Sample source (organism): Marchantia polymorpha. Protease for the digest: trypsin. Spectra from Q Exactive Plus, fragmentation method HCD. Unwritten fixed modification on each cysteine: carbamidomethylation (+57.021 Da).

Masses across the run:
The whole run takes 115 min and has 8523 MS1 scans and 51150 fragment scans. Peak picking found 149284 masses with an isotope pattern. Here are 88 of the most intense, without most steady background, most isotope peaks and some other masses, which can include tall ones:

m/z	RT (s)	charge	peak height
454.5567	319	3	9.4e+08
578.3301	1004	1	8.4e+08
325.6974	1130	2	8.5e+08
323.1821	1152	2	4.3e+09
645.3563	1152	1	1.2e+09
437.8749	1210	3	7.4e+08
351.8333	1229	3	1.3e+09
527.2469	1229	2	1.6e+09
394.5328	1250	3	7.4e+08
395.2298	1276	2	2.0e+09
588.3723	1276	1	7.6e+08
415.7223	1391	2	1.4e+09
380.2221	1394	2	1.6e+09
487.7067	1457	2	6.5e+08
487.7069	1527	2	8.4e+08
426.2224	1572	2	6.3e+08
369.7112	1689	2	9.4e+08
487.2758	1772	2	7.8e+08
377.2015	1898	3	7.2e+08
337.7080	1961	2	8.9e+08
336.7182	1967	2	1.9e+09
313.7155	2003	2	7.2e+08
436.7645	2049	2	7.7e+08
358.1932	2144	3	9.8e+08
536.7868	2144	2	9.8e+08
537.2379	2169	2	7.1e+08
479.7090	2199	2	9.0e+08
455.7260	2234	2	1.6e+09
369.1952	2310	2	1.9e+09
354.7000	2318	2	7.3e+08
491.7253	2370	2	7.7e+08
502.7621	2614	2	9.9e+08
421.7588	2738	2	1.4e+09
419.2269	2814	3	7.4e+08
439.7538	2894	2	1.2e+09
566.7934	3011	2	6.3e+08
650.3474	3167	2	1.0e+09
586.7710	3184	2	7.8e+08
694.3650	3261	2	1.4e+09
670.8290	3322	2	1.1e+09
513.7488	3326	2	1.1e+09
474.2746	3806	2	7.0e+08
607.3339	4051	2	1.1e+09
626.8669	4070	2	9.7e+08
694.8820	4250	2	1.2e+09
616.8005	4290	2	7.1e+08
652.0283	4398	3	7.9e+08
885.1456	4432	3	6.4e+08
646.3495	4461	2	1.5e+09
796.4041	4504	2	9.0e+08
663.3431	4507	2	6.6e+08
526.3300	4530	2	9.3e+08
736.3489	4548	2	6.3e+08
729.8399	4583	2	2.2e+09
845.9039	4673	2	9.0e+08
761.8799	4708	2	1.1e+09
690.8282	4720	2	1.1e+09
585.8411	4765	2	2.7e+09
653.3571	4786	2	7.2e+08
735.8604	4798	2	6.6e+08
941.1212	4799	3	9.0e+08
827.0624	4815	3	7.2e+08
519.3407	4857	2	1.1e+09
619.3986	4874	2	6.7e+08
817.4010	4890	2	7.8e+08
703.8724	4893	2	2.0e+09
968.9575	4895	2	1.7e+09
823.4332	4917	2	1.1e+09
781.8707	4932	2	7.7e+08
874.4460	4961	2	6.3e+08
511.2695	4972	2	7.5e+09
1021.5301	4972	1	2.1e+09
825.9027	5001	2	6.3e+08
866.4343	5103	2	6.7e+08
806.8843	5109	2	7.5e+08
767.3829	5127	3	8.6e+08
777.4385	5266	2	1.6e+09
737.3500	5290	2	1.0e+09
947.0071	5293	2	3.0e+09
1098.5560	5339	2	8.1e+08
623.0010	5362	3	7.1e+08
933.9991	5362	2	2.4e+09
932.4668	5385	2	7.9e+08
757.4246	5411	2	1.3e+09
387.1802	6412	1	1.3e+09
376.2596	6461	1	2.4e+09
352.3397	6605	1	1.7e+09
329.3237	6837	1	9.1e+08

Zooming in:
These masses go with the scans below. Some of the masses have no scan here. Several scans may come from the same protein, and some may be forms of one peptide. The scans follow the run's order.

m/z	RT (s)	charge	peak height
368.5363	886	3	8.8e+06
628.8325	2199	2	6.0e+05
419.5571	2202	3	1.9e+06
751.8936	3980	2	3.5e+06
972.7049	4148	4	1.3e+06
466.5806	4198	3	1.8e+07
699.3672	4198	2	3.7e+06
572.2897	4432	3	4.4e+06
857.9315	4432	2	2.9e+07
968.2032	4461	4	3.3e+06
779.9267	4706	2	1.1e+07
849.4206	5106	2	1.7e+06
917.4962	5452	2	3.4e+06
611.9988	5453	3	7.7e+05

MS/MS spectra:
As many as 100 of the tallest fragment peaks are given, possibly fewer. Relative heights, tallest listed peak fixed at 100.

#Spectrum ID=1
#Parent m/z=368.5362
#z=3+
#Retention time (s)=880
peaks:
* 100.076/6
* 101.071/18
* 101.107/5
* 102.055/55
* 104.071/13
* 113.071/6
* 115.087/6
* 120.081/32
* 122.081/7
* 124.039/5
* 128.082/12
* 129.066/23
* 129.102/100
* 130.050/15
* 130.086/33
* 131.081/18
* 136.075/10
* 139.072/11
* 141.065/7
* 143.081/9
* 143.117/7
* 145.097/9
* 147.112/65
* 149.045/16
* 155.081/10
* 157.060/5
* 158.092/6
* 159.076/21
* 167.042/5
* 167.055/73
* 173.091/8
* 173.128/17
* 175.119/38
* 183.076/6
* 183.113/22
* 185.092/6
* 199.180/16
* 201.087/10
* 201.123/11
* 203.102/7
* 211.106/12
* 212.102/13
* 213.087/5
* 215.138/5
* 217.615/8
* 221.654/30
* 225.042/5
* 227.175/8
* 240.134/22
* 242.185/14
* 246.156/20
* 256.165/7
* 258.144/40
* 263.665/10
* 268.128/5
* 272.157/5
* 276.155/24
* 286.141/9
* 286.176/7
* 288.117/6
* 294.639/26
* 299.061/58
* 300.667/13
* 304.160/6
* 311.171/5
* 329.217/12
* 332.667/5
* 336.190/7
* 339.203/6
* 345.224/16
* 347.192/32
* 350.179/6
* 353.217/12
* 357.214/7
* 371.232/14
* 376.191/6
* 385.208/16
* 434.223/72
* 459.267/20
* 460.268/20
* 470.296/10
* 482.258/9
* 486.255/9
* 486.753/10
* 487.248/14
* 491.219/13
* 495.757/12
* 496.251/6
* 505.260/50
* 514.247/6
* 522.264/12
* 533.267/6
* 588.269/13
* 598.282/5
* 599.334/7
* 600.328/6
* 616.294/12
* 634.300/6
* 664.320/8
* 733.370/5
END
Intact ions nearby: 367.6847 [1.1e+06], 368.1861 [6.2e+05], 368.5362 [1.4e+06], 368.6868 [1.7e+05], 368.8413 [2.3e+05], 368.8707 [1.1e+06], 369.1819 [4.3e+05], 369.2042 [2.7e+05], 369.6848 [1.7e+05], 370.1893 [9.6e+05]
What each peak is: {"y1 +K": 147.112, "y2 +E": 276.155, "y3 +A": 347.192, "y4 +S": 434.223, "y4++": 217.615, "y5 +A": 505.260, "y6 +E": 634.300, "y7 +V": 733.370, "y9++ +KE": 495.757, "b2 +LK": 242.185, "b3 +E": 371.232, "b4 +V": 470.296, "b5 +E": 599.334, "y1-H2O": 129.102, "y1-NH3": 130.086, "y2-H2O": 258.144, "y5-H2O": 487.248, "y6-H2O": 616.294, "y9-H2O++": 486.753, "b3-H2O": 353.217, "int EAS": 288.117, "int KEV-H2O": 339.203, "int KEV": 357.214, "int KEVE": 486.255, "K immonium": 101.107, "E immonium": 102.055}
ID: LKEVEASAEK (0.99)
Source protein: Uncharacterized protein (Mp_1g19980, A0AAF6AS39)

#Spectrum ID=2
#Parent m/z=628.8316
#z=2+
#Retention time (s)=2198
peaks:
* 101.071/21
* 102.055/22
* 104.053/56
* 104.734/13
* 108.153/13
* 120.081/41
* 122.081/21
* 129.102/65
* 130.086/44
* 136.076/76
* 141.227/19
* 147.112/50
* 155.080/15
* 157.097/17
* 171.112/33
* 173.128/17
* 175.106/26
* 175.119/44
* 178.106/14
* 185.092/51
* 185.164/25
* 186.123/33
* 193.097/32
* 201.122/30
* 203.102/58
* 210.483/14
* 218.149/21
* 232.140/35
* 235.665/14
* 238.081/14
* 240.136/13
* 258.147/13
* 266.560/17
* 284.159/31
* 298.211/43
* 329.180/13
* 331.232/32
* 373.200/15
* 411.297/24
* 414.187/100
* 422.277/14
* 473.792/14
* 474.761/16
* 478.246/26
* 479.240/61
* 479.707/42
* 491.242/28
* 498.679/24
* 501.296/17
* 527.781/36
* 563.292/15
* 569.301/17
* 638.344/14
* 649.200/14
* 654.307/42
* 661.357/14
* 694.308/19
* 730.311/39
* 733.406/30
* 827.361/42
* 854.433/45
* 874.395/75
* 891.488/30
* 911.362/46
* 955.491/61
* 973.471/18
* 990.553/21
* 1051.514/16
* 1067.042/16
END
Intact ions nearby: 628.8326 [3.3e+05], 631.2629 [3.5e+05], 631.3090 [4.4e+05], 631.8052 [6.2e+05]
What each peak is: {"y1 +K": 147.112, "y3 +FK": 422.277, "y4 +M[Oxidation]": 569.301, "y7 +GVE": 854.433, "y8 +T": 955.491, "y8++": 478.246, "y9++ +V": 527.781, "b2 +TT": 203.102, "y1-H2O": 129.102, "y1-NH3": 130.086, "y8-CH4SO": 891.488, "y9-CH4SO": 990.553, "b2-H2O": 185.092, "b3-H2O": 284.159, "a2": 175.106, "E immonium": 102.055, "M immonium": 104.053, "F immonium": 120.081}
ID: TTVTGVEM[Oxidation]FKK (0.99)
Source protein: Elongation factor Tu (Mp_1g14750, A0AAF6AQ83)

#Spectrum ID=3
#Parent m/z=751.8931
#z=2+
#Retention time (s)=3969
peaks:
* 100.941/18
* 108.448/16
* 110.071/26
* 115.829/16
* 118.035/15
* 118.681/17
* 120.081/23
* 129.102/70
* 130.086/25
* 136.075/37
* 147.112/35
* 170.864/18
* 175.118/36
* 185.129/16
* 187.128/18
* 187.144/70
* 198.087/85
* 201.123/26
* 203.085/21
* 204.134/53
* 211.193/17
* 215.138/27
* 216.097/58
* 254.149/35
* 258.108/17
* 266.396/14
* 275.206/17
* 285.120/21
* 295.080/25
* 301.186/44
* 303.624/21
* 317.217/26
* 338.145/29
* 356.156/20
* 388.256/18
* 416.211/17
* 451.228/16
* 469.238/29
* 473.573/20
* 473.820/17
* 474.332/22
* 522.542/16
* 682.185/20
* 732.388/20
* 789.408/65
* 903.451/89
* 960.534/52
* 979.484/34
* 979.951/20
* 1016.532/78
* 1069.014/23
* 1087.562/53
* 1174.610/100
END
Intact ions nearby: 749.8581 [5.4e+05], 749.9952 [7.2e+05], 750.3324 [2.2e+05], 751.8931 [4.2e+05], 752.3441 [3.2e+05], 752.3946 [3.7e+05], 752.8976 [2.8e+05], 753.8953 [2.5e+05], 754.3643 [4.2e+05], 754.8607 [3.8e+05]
What each peak is: {"y1 +K": 147.112, "y2 +G": 204.134, "y3 +L": 317.217, "y4 +A": 388.256, "y7 +TNE": 732.388, "y8 +G": 789.408, "y9 +N": 903.451, "y10 +L": 1016.532, "y11 +A": 1087.562, "y12 +S": 1174.610, "b3 +GSA": 216.097, "b5 +LS": 416.211, "y1-H2O": 129.102, "y1-NH3": 130.086, "b3-H2O": 198.087, "b6-H2O": 469.238, "int AL": 185.129, "int LS": 201.123}
ID: GSALSALNGTNEALGK (0.99)
Source protein: Elongation factor Tu (Mp_1g14750, A0AAF6AQ83)

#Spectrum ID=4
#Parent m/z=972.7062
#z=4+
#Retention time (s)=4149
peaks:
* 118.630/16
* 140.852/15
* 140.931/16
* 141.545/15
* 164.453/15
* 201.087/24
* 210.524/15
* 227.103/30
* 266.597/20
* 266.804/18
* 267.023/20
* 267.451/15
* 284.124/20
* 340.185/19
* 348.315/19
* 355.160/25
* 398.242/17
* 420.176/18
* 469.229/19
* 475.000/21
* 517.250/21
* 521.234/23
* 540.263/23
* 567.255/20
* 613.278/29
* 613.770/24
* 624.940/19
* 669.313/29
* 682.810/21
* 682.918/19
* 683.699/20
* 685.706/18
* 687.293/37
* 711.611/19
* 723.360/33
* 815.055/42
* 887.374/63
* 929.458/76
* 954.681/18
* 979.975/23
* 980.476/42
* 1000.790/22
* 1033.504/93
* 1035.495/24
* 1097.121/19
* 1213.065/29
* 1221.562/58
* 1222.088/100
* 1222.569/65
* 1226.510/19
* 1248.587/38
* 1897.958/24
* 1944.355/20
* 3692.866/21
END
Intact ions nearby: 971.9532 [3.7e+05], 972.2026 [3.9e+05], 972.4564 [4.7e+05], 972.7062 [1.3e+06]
What each peak is: {"y9": 1033.504, "y9++": 517.250, "y12 +GSA": 1248.587, "y19++": 929.458, "y20++ +T": 979.975, "y25++": 1221.562, "b2 +AE": 201.087, "b5 +PEL": 540.263, "b6 +E": 669.313, "b8 +AM[Oxidation]": 887.374, "y25-NH3++": 1213.065, "int PAD": 284.124, "int PEL": 340.185, "int PEQ": 355.160, "int EPEL": 469.229, "int PELEAM[Oxidation]": 687.293, "y20++ isotope": 980.476}
ID: AEPELEAM[Oxidation]PEQTTPNSNATPADVGGIGSAPASDLHHEK picked at isotope +3 (0.55)
Source protein: Uncharacterized protein (Mp_1g19980, A0AAF6AS39), if the peptide is right

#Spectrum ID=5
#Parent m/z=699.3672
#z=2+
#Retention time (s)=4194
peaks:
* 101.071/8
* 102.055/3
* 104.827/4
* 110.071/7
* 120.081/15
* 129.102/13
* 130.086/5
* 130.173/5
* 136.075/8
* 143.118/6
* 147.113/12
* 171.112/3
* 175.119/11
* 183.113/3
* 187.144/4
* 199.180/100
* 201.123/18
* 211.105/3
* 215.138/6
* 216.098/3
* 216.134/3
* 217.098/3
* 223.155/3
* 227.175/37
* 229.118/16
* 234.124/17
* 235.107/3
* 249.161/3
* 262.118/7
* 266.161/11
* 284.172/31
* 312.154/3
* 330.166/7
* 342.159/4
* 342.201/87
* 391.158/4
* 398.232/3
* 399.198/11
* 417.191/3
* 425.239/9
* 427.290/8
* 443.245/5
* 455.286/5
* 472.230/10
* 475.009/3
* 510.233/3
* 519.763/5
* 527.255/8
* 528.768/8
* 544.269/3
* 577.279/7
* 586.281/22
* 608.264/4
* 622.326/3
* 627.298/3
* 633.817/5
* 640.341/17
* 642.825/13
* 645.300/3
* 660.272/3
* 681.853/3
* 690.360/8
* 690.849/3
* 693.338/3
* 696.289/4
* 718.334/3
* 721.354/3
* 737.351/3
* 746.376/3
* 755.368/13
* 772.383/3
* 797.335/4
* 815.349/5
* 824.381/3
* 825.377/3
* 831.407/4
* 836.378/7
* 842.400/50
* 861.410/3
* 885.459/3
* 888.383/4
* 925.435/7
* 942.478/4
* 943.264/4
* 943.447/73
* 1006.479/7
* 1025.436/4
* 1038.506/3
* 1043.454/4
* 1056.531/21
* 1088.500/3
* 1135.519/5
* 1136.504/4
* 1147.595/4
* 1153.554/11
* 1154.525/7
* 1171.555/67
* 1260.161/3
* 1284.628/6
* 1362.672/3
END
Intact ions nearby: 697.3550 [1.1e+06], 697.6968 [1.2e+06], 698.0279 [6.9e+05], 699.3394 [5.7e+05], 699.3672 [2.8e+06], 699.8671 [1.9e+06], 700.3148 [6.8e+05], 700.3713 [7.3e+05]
What each peak is: {"y1 +K": 147.113, "y2 +H": 284.172, "y3 +D": 399.198, "y4 +Q": 527.255, "y5 +L": 640.341, "y6 +D": 755.368, "y7 +S": 842.400, "y8 +T": 943.447, "y8++": 472.230, "y9 +L": 1056.531, "y9++": 528.768, "y10 +D": 1171.555, "y10++": 586.281, "y11++ +L": 642.825, "b2 +LL": 227.175, "b3 +D": 342.201, "b4 +L": 455.286, "y1-H2O": 129.102, "y1-NH3": 130.086, "y2-H2O": 266.161, "y4-NH3": 510.233, "y5-H2O": 622.326, "y6-H2O": 737.351, "y7-H2O": 824.381, "y7-NH3": 825.377, "y8-H2O": 925.435, "y9-H2O++": 519.763, "y10-H2O": 1153.554, "y10-NH3": 1154.525, "y10-H2O++": 577.279, "y11-H2O++": 633.817, "a2": 199.180, "a4": 427.290, "precursor-H2O++": 690.360, "precursor-NH3++": 690.849, "int LT-CO": 187.144, "int LD-CO": 201.123, "int LT": 215.138, "int LD": 229.118, "int DLT-H2O": 312.154, "int DLT": 330.166, "Q immonium": 101.071, "H immonium": 110.071}
ID: LLDLTSDLQDHK (0.99)
Source protein: Uncharacterized protein (Mp_1g19980, A0AAF6AS39)

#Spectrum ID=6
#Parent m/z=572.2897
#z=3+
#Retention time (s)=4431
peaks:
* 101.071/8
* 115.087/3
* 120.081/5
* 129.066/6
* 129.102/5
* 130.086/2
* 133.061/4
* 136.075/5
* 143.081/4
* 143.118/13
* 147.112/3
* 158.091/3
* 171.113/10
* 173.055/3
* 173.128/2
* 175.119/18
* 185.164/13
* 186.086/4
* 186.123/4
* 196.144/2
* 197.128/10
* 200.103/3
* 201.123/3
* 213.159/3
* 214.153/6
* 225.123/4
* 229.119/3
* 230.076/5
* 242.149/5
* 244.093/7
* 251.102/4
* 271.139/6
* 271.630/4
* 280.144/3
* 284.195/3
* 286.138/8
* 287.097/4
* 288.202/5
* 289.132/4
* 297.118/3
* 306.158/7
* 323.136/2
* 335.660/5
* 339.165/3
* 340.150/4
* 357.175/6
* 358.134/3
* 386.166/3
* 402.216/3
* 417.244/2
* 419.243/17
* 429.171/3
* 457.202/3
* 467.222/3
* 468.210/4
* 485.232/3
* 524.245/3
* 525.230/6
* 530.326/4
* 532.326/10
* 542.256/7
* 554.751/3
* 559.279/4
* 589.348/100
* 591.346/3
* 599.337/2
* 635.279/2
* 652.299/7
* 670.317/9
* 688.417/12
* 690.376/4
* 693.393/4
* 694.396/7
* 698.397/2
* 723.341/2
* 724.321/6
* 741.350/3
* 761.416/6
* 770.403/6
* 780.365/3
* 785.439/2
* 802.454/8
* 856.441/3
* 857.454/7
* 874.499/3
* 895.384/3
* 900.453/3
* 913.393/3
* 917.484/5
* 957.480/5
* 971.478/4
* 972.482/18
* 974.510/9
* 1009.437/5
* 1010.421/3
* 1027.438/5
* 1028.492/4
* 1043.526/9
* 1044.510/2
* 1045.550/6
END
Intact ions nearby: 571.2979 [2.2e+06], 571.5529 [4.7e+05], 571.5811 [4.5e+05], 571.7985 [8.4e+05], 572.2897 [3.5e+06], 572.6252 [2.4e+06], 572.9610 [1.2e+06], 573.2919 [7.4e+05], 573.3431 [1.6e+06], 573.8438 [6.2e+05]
What each peak is: {"y1 +R": 175.119, "y2 +M": 306.158, "y3 +L": 419.243, "y4 +L": 532.326, "y5 +G": 589.348, "y6 +V": 688.417, "y7 +N": 802.454, "y8 +D": 917.484, "y9 +G": 974.510, "y10 +A": 1045.550, "b2 +QL": 242.149, "b3 +D": 357.175, "b4 +Q": 485.232, "b5 +G": 542.256, "b6 +Q": 670.317, "b7 +A": 741.350, "b9 +GD": 913.393, "b10 +N": 1027.438, "y1-NH3": 158.091, "y2-NH3": 289.132, "y3-NH3": 402.216, "y7-NH3": 785.439, "y8-NH3": 900.453, "y9-NH3": 957.480, "b2-NH3": 225.123, "b3-H2O": 339.165, "b3-NH3": 340.150, "b4-H2O": 467.222, "b4-NH3": 468.210, "b5-H2O": 524.245, "b5-NH3": 525.230, "b6-H2O": 652.299, "b7-H2O": 723.341, "b7-NH3": 724.321, "b8-H2O": 780.365, "b9-H2O": 895.384, "b10-H2O": 1009.437, "b10-NH3": 1010.421, "a1": 101.071, "a2": 214.153, "int AG": 129.066, "int GL-CO": 143.118, "int GL": 171.113, "int GD": 173.055, "int QG": 186.086, "int QA": 200.103, "int LD-CO": 201.123, "int LD": 229.119, "int DN": 230.076, "int DQ": 244.093, "int NVG": 271.139, "int GLL": 284.195, "int GDN": 287.097, "int AGDN": 358.134, "int GDNV": 386.166, "int DQGQ": 429.171}
ID: QLDQGQAGDNVGLLMR (0.99)
Source protein: Elongation factor Tu (Mp_1g14750, A0AAF6AQ83)

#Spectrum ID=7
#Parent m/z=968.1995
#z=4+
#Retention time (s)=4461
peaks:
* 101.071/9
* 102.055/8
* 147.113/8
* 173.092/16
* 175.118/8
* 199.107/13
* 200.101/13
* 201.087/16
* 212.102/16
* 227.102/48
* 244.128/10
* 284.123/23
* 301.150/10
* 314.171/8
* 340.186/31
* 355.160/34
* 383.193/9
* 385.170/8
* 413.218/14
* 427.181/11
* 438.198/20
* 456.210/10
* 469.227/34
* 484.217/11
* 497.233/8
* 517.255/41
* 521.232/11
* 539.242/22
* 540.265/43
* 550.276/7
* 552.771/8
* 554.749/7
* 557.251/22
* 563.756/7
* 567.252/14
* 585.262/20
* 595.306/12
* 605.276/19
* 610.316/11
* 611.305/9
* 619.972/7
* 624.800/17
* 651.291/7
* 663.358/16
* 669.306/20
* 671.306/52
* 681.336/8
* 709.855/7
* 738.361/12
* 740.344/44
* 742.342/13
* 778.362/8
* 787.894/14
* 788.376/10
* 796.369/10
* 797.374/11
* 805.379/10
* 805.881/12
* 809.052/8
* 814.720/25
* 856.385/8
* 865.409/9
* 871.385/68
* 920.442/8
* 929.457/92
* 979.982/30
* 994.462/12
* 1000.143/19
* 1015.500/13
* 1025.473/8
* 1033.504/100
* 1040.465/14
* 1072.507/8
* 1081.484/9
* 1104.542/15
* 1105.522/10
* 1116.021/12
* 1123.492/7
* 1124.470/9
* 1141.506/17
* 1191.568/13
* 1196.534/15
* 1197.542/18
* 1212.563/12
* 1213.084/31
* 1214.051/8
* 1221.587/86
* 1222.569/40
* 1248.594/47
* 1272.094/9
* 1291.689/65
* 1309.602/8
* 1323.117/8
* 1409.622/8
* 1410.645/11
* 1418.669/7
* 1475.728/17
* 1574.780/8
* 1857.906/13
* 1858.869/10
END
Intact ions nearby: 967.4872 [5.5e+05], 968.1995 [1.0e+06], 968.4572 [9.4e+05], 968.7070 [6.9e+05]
What each peak is: {"y1 +K": 147.113, "y3 +HE": 413.218, "y4 +H": 550.276, "y5 +L": 663.358, "y7 +SD": 865.409, "y9 +PA": 1033.504, "y9++": 517.255, "y10 +A": 1104.542, "y10++": 552.771, "y11 +S": 1191.568, "y12 +G": 1248.594, "y12++": 624.800, "y13++ +I": 681.336, "y14++ +G": 709.855, "y15 +G": 1475.728, "y15++": 738.361, "y16 +V": 1574.780, "y16++": 787.894, "y19 +PAD": 1857.906, "y19++": 929.457, "y19+++": 619.972, "y20++ +T": 979.982, "y21++ +A": 1015.500, "y22++ +N": 1072.507, "y23++ +S": 1116.021, "y25++ +PN": 1221.587, "y25+++": 814.720, "y26++ +T": 1272.094, "y30+++": 1000.143, "b2 +AE": 201.087, "b4 +PE": 427.181, "b5 +L": 540.265, "b6 +E": 669.306, "b7 +A": 740.344, "b8 +M": 871.385, "y19-H2O++": 920.442, "y25-H2O++": 1212.563, "y25-NH3++": 1213.084, "b6-H2O": 651.291, "b13-H2O": 1409.622, "a2": 173.092, "int TP": 199.107, "int PN": 212.102, "int EP": 227.102, "int PAD": 284.123, "int LEA": 314.171, "int PEL": 340.186, "int PEQ": 355.160, "int PADV": 383.193, "int TPAD": 385.170, "int PEQT": 456.210, "int EPEL": 469.227, "int PNSNA": 484.217, "int PADVGG": 497.233, "int PEQTT": 557.251, "int PNSNAT": 585.262, "int PELEAM": 671.306, "Q immonium": 101.071, "E immonium": 102.055}
ID: AEPELEAMPEQTTPNSNATPADVGGIGSAPASDLHHEK picked at isotope +1 (0.45); AEPELEAMPEQTTPN[Deamidated]SNATPADVGGIGSAPASDLHHEK (0.30); AEPELEAMPEQ[Deamidated]TTPNSNATPADVGGIGSAPASDLHHEK (0.10); AEPELEAMPEQTTPNSN[Deamidated]ATPADVGGIGSAPASDLHHEK (0.05)
Source protein: Uncharacterized protein (Mp_1g19980, A0AAF6AS39)

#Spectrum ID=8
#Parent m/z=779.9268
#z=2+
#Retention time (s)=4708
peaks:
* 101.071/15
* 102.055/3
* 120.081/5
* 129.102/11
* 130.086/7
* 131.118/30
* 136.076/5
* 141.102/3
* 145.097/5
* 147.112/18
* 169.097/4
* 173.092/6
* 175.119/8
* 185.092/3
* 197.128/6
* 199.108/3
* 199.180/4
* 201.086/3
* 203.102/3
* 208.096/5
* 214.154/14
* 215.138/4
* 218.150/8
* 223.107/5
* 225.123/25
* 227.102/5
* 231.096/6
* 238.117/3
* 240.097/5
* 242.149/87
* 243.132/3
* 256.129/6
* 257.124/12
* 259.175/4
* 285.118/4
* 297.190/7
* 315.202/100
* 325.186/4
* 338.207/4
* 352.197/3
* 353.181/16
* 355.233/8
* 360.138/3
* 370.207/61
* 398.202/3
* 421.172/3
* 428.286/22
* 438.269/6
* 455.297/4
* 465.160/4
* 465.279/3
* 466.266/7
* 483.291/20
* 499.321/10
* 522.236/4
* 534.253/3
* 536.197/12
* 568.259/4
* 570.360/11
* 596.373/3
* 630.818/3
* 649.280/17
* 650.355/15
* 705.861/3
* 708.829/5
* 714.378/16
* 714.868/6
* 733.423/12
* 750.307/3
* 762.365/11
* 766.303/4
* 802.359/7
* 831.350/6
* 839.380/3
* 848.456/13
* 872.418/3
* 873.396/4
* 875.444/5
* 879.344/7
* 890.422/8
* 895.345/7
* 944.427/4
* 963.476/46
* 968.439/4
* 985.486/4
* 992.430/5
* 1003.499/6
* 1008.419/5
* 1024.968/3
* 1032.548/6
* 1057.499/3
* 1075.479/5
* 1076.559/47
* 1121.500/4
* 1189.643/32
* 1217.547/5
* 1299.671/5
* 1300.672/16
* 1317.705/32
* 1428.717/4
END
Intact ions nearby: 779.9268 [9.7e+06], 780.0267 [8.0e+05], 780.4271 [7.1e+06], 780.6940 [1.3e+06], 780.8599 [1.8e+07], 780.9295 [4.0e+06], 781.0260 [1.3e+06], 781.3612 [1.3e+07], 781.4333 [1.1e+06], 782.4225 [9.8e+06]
What each peak is: {"y1 +K": 147.112, "y2 +A": 218.150, "y3 +P": 315.202, "y4 +L": 428.286, "y5 +A": 499.321, "y6 +A": 570.360, "y7 +Y": 733.423, "y8 +D": 848.456, "y9 +D": 963.476, "y10 +I": 1076.559, "y11 +L": 1189.643, "y12 +Q": 1317.705, "b2 +IQ": 242.149, "b3 +Q": 370.207, "b4 +L": 483.291, "b5 +I": 596.373, "y1-H2O": 129.102, "y1-NH3": 130.086, "y3-H2O": 297.190, "y12-NH3": 1300.672, "y12-H2O++": 650.355, "y13-H2O++": 714.378, "y13-NH3++": 714.868, "b2-NH3": 225.123, "b3-H2O": 352.197, "b3-NH3": 353.181, "b4-H2O": 465.279, "b4-NH3": 466.266, "a2": 214.154, "a4": 455.297, "int PA-CO": 141.102, "int PA": 169.097, "int QQ": 257.124, "int QLI": 355.233, "int DYAA": 421.172, "int DDYA": 465.160, "Q immonium": 101.071, "Y immonium": 136.076}
ID: IQQLIDDYAALPAK (0.99)
Source protein: Stress-response A/B barrel domain-containing protein (AXG93_509s1010, A0A176W9E3)

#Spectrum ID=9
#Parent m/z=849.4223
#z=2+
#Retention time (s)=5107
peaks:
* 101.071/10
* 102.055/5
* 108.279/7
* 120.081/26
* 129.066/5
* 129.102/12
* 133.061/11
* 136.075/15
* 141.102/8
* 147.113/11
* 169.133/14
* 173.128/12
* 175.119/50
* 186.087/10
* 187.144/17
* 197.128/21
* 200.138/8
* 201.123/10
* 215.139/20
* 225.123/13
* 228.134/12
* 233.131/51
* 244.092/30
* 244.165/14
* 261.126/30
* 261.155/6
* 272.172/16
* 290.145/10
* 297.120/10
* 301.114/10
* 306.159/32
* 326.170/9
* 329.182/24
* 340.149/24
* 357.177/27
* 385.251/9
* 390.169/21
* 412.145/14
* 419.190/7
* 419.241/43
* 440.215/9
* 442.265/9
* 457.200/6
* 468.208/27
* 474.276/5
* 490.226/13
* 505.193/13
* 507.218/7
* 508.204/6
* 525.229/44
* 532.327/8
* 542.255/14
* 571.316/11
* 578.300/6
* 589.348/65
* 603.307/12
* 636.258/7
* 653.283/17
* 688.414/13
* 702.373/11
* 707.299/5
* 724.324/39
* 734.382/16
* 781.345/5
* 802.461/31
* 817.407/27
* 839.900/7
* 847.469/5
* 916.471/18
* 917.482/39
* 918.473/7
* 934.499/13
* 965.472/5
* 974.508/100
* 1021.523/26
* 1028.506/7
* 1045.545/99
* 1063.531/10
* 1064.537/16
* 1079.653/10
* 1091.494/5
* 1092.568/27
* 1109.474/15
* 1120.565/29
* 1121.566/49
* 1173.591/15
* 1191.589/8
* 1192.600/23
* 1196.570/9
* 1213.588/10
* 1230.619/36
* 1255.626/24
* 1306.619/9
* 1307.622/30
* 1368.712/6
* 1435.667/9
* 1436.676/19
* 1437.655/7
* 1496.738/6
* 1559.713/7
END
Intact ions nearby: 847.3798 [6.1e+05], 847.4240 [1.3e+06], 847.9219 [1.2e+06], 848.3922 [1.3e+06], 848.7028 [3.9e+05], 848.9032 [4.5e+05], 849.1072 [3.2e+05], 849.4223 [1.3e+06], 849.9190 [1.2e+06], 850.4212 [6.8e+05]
Compared with scan 6, the neutral mass is about 17.02 Da lighter. Recurring here: scan 6's y3, y4, y5, y6, y7, y8, y9 and y10. Moved by the same mass: that scan's b3 to 340.149, b4 to 468.208, b5 to 525.229, b7 to 724.324.
What each peak is: {"y1 +R": 175.119, "y2 +M": 306.159, "y3 +L": 419.241, "y4 +L": 532.327, "y5 +G": 589.348, "y6 +V": 688.414, "y7 +N": 802.461, "y8 +D": 917.482, "y9 +G": 974.508, "y10 +A": 1045.545, "y11 +Q": 1173.591, "y12 +G": 1230.619, "b2 +[Gln->pyro-Glu]-QL": 225.123, "b3 +D": 340.149, "b4 +Q": 468.208, "b5 +G": 525.229, "b6 +Q": 653.283, "b7 +A": 724.324, "b8 +G": 781.345, "b11 +DNV": 1109.474, "y10-NH3": 1028.506, "y11-H2O++": 578.300, "y12-NH3": 1213.588, "b5-H2O": 507.218, "b5-NH3": 508.204, "b6-NH3": 636.258, "b7-NH3": 707.299, "a2": 197.128, "a4": 440.215, "int AG": 129.066, "int QG": 186.087, "int DQ": 244.092, "int DQG": 301.114, "int LDQ": 357.177, "Q immonium": 101.071}
ID: [Gln->pyro-Glu]-QLDQGQAGDNVGLLMR (0.90)
Source protein: Elongation factor Tu (Mp_1g14750, A0AAF6AQ83)
Probably mixed in: M[Oxidation]LEDAGFVDVLAEDR/2 at m/z 848.40, with b2 261.126, y2 290.145, b3 390.169, y3 419.190, y4 490.226, b4 505.193, y5 603.307, y6 702.373, y7 817.407, y8 916.471, y9 1063.531, y10 1120.565, y11 1191.589, y12 1306.619, y13 1435.667

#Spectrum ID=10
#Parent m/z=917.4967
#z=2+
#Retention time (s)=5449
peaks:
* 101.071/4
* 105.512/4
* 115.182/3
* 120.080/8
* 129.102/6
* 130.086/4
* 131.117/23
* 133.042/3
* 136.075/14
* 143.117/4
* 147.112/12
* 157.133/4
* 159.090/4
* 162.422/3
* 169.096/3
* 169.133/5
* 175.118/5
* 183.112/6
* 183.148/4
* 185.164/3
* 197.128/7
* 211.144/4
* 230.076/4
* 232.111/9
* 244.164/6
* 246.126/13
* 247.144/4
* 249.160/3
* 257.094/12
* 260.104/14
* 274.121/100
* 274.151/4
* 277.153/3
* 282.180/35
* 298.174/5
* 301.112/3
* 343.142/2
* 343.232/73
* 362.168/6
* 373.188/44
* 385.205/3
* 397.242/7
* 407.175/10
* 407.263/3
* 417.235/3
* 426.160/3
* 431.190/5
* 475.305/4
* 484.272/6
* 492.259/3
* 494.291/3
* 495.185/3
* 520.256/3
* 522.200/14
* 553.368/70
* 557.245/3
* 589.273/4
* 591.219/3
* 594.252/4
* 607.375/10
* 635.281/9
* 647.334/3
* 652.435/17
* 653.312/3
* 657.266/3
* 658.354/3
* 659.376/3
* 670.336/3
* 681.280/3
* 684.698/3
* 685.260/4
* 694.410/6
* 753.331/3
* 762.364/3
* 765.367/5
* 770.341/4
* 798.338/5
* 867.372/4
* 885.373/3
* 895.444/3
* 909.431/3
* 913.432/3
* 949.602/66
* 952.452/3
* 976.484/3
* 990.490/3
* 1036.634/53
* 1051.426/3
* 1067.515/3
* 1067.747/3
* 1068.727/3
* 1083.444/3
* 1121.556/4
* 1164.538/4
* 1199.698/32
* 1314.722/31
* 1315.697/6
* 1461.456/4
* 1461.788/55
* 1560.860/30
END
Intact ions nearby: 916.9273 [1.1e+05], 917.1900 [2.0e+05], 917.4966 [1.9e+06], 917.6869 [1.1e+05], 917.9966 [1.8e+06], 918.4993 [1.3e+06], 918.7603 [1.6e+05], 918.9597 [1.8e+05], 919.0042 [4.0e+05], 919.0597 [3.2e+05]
What each peak is: {"y1 +K": 147.112, "y3 +PV": 343.232, "y5 +PI": 553.368, "y6 +V": 652.435, "y9 +PTV": 949.602, "y9++": 475.305, "y10 +S": 1036.634, "y11 +Y": 1199.698, "y12 +D": 1314.722, "y13 +F": 1461.788, "y14 +V": 1560.860, "b2 +IC": 274.121, "b3 +V": 373.188, "b4 +F": 520.256, "b5 +D": 635.281, "b6 +Y": 798.338, "b7 +S": 885.373, "y1-H2O": 129.102, "y1-NH3": 130.086, "b7-H2O": 867.372, "b10-H2O": 1164.538, "a2": 246.126, "a4": 492.259, "int VP-CO": 169.133, "int PI-CO": 183.148, "int VP": 197.128, "int PI": 211.144, "int CV-CO": 232.111, "int VF": 247.144, "int CV": 260.104, "int PTV": 298.174, "int VFD": 362.168, "int SPTV": 385.205, "int PTVV": 397.242, "int CVF": 407.175, "int VPIP": 407.263, "int FDY": 426.160, "int PTVVP": 494.291, "int CVFD": 522.200, "int PTVVPI": 607.375, "F immonium": 120.080, "C(cam) immonium": 133.042, "Y immonium": 136.075}
ID: ICVFDYSPTVVPIPVK (0.99)
Source protein: Stress-response A/B barrel domain-containing protein (AXG93_509s1010, A0A176W9E3)

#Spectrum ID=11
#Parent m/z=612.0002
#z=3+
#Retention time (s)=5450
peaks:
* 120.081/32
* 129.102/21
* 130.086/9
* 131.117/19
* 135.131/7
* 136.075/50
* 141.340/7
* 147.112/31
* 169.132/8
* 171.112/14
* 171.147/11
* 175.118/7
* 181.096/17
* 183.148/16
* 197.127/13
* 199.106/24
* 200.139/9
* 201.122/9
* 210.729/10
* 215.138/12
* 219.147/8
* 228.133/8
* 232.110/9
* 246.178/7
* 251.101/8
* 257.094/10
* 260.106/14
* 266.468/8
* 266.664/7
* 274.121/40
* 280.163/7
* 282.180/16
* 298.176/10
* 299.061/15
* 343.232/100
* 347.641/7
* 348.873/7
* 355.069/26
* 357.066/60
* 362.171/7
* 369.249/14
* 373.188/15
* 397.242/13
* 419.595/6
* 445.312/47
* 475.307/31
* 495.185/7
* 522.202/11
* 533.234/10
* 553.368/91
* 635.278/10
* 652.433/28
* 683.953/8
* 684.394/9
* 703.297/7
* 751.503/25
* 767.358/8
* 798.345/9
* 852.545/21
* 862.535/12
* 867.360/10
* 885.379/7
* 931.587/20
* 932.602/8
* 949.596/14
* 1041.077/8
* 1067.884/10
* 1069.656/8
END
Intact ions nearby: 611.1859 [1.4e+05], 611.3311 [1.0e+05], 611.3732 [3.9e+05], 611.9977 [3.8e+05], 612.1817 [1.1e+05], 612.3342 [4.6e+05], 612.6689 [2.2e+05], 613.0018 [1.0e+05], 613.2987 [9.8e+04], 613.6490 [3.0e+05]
Same neutral mass as scan 10, in a different charge state and at about the same time. Recurring here: that scan's b6, b7, y1, y3, y5, y6, y9 and y9++.
What each peak is: {"y1 +K": 147.112, "y2 +V": 246.178, "y3 +P": 343.232, "y5 +PI": 553.368, "y6 +V": 652.433, "y7 +V": 751.503, "y8 +T": 852.545, "y9 +P": 949.596, "y9++": 475.307, "b2 +IC": 274.121, "b3 +V": 373.188, "b5 +FD": 635.278, "b6 +Y": 798.345, "b7 +S": 885.379, "y1-H2O": 129.102, "y1-NH3": 130.086, "y9-H2O": 931.587, "b7-H2O": 867.360, "int VP-CO": 169.132, "int PT-CO": 171.112, "int PT-H2O": 181.096, "int VP": 197.127, "int PT": 199.106, "int TV": 201.122, "int CV-CO": 232.110, "int YS": 251.101, "int CV": 260.106, "int PTV-H2O": 280.163, "int PTV": 298.176, "int VFD": 362.171, "int PTVV": 397.242, "int CVFD": 522.202, "F immonium": 120.081, "Y immonium": 136.075}
ID: ICVFDYSPTVVPIPVK (0.99)
Source protein: Stress-response A/B barrel domain-containing protein (AXG93_509s1010, A0A176W9E3)

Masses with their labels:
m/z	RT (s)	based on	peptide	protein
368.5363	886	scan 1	LKEVEASAEK	Uncharacterized protein (A0AAF6AS39)
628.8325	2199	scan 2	TTVTGVEM[Oxidation]FKK	Elongation factor Tu (A0AAF6AQ83)
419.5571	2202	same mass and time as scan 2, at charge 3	TTVTGVEM[Oxidation]FKK	Elongation factor Tu (A0AAF6AQ83)
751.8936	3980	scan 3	GSALSALNGTNEALGK	Elongation factor Tu (A0AAF6AQ83)
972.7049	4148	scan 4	AEPELEAM[Oxidation]PEQTTPNSNATPADVGGIGSAPASDLHHEK picked at isotope +3 (uncertain)	Uncharacterized protein (A0AAF6AS39), if the peptide is right
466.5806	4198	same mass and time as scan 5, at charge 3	LLDLTSDLQDHK	Uncharacterized protein (A0AAF6AS39)
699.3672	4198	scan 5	LLDLTSDLQDHK	Uncharacterized protein (A0AAF6AS39)
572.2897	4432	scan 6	QLDQGQAGDNVGLLMR	Elongation factor Tu (A0AAF6AQ83)
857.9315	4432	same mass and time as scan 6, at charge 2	QLDQGQAGDNVGLLMR	Elongation factor Tu (A0AAF6AQ83)
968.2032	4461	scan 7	AEPELEAMPEQTTPNSNATPADVGGIGSAPASDLHHEK picked at isotope +1 (uncertain)	Uncharacterized protein (A0AAF6AS39)
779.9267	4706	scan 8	IQQLIDDYAALPAK	Stress-response A/B barrel domain-containing protein (A0A176W9E3)
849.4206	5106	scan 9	[Gln->pyro-Glu]-QLDQGQAGDNVGLLMR	Elongation factor Tu (A0AAF6AQ83)
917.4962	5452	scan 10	ICVFDYSPTVVPIPVK	Stress-response A/B barrel domain-containing protein (A0A176W9E3)
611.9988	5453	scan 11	ICVFDYSPTVVPIPVK	Stress-response A/B barrel domain-containing protein (A0A176W9E3)

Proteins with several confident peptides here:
- Scans 1, 5 and 7: 3 peptides of Uncharacterized protein (Mp_1g19980, A0AAF6AS39). These scans cover residues 2-39, 110-121 and 166-175 of its 1114 residues. Scan 4 may belong here too.
- Scans 2, 3, 6 and 9: 3 peptides of Elongation factor Tu (Mp_1g14750, A0AAF6AQ83). These scans cover residues 230-245 and 315-341 of its 455 residues.
- Scans 8, 10 and 11: 2 peptides of Stress-response A/B barrel domain-containing protein (AXG93_509s1010, A0A176W9E3). These scans cover residues 28-41 and 100-115 of its 117 residues.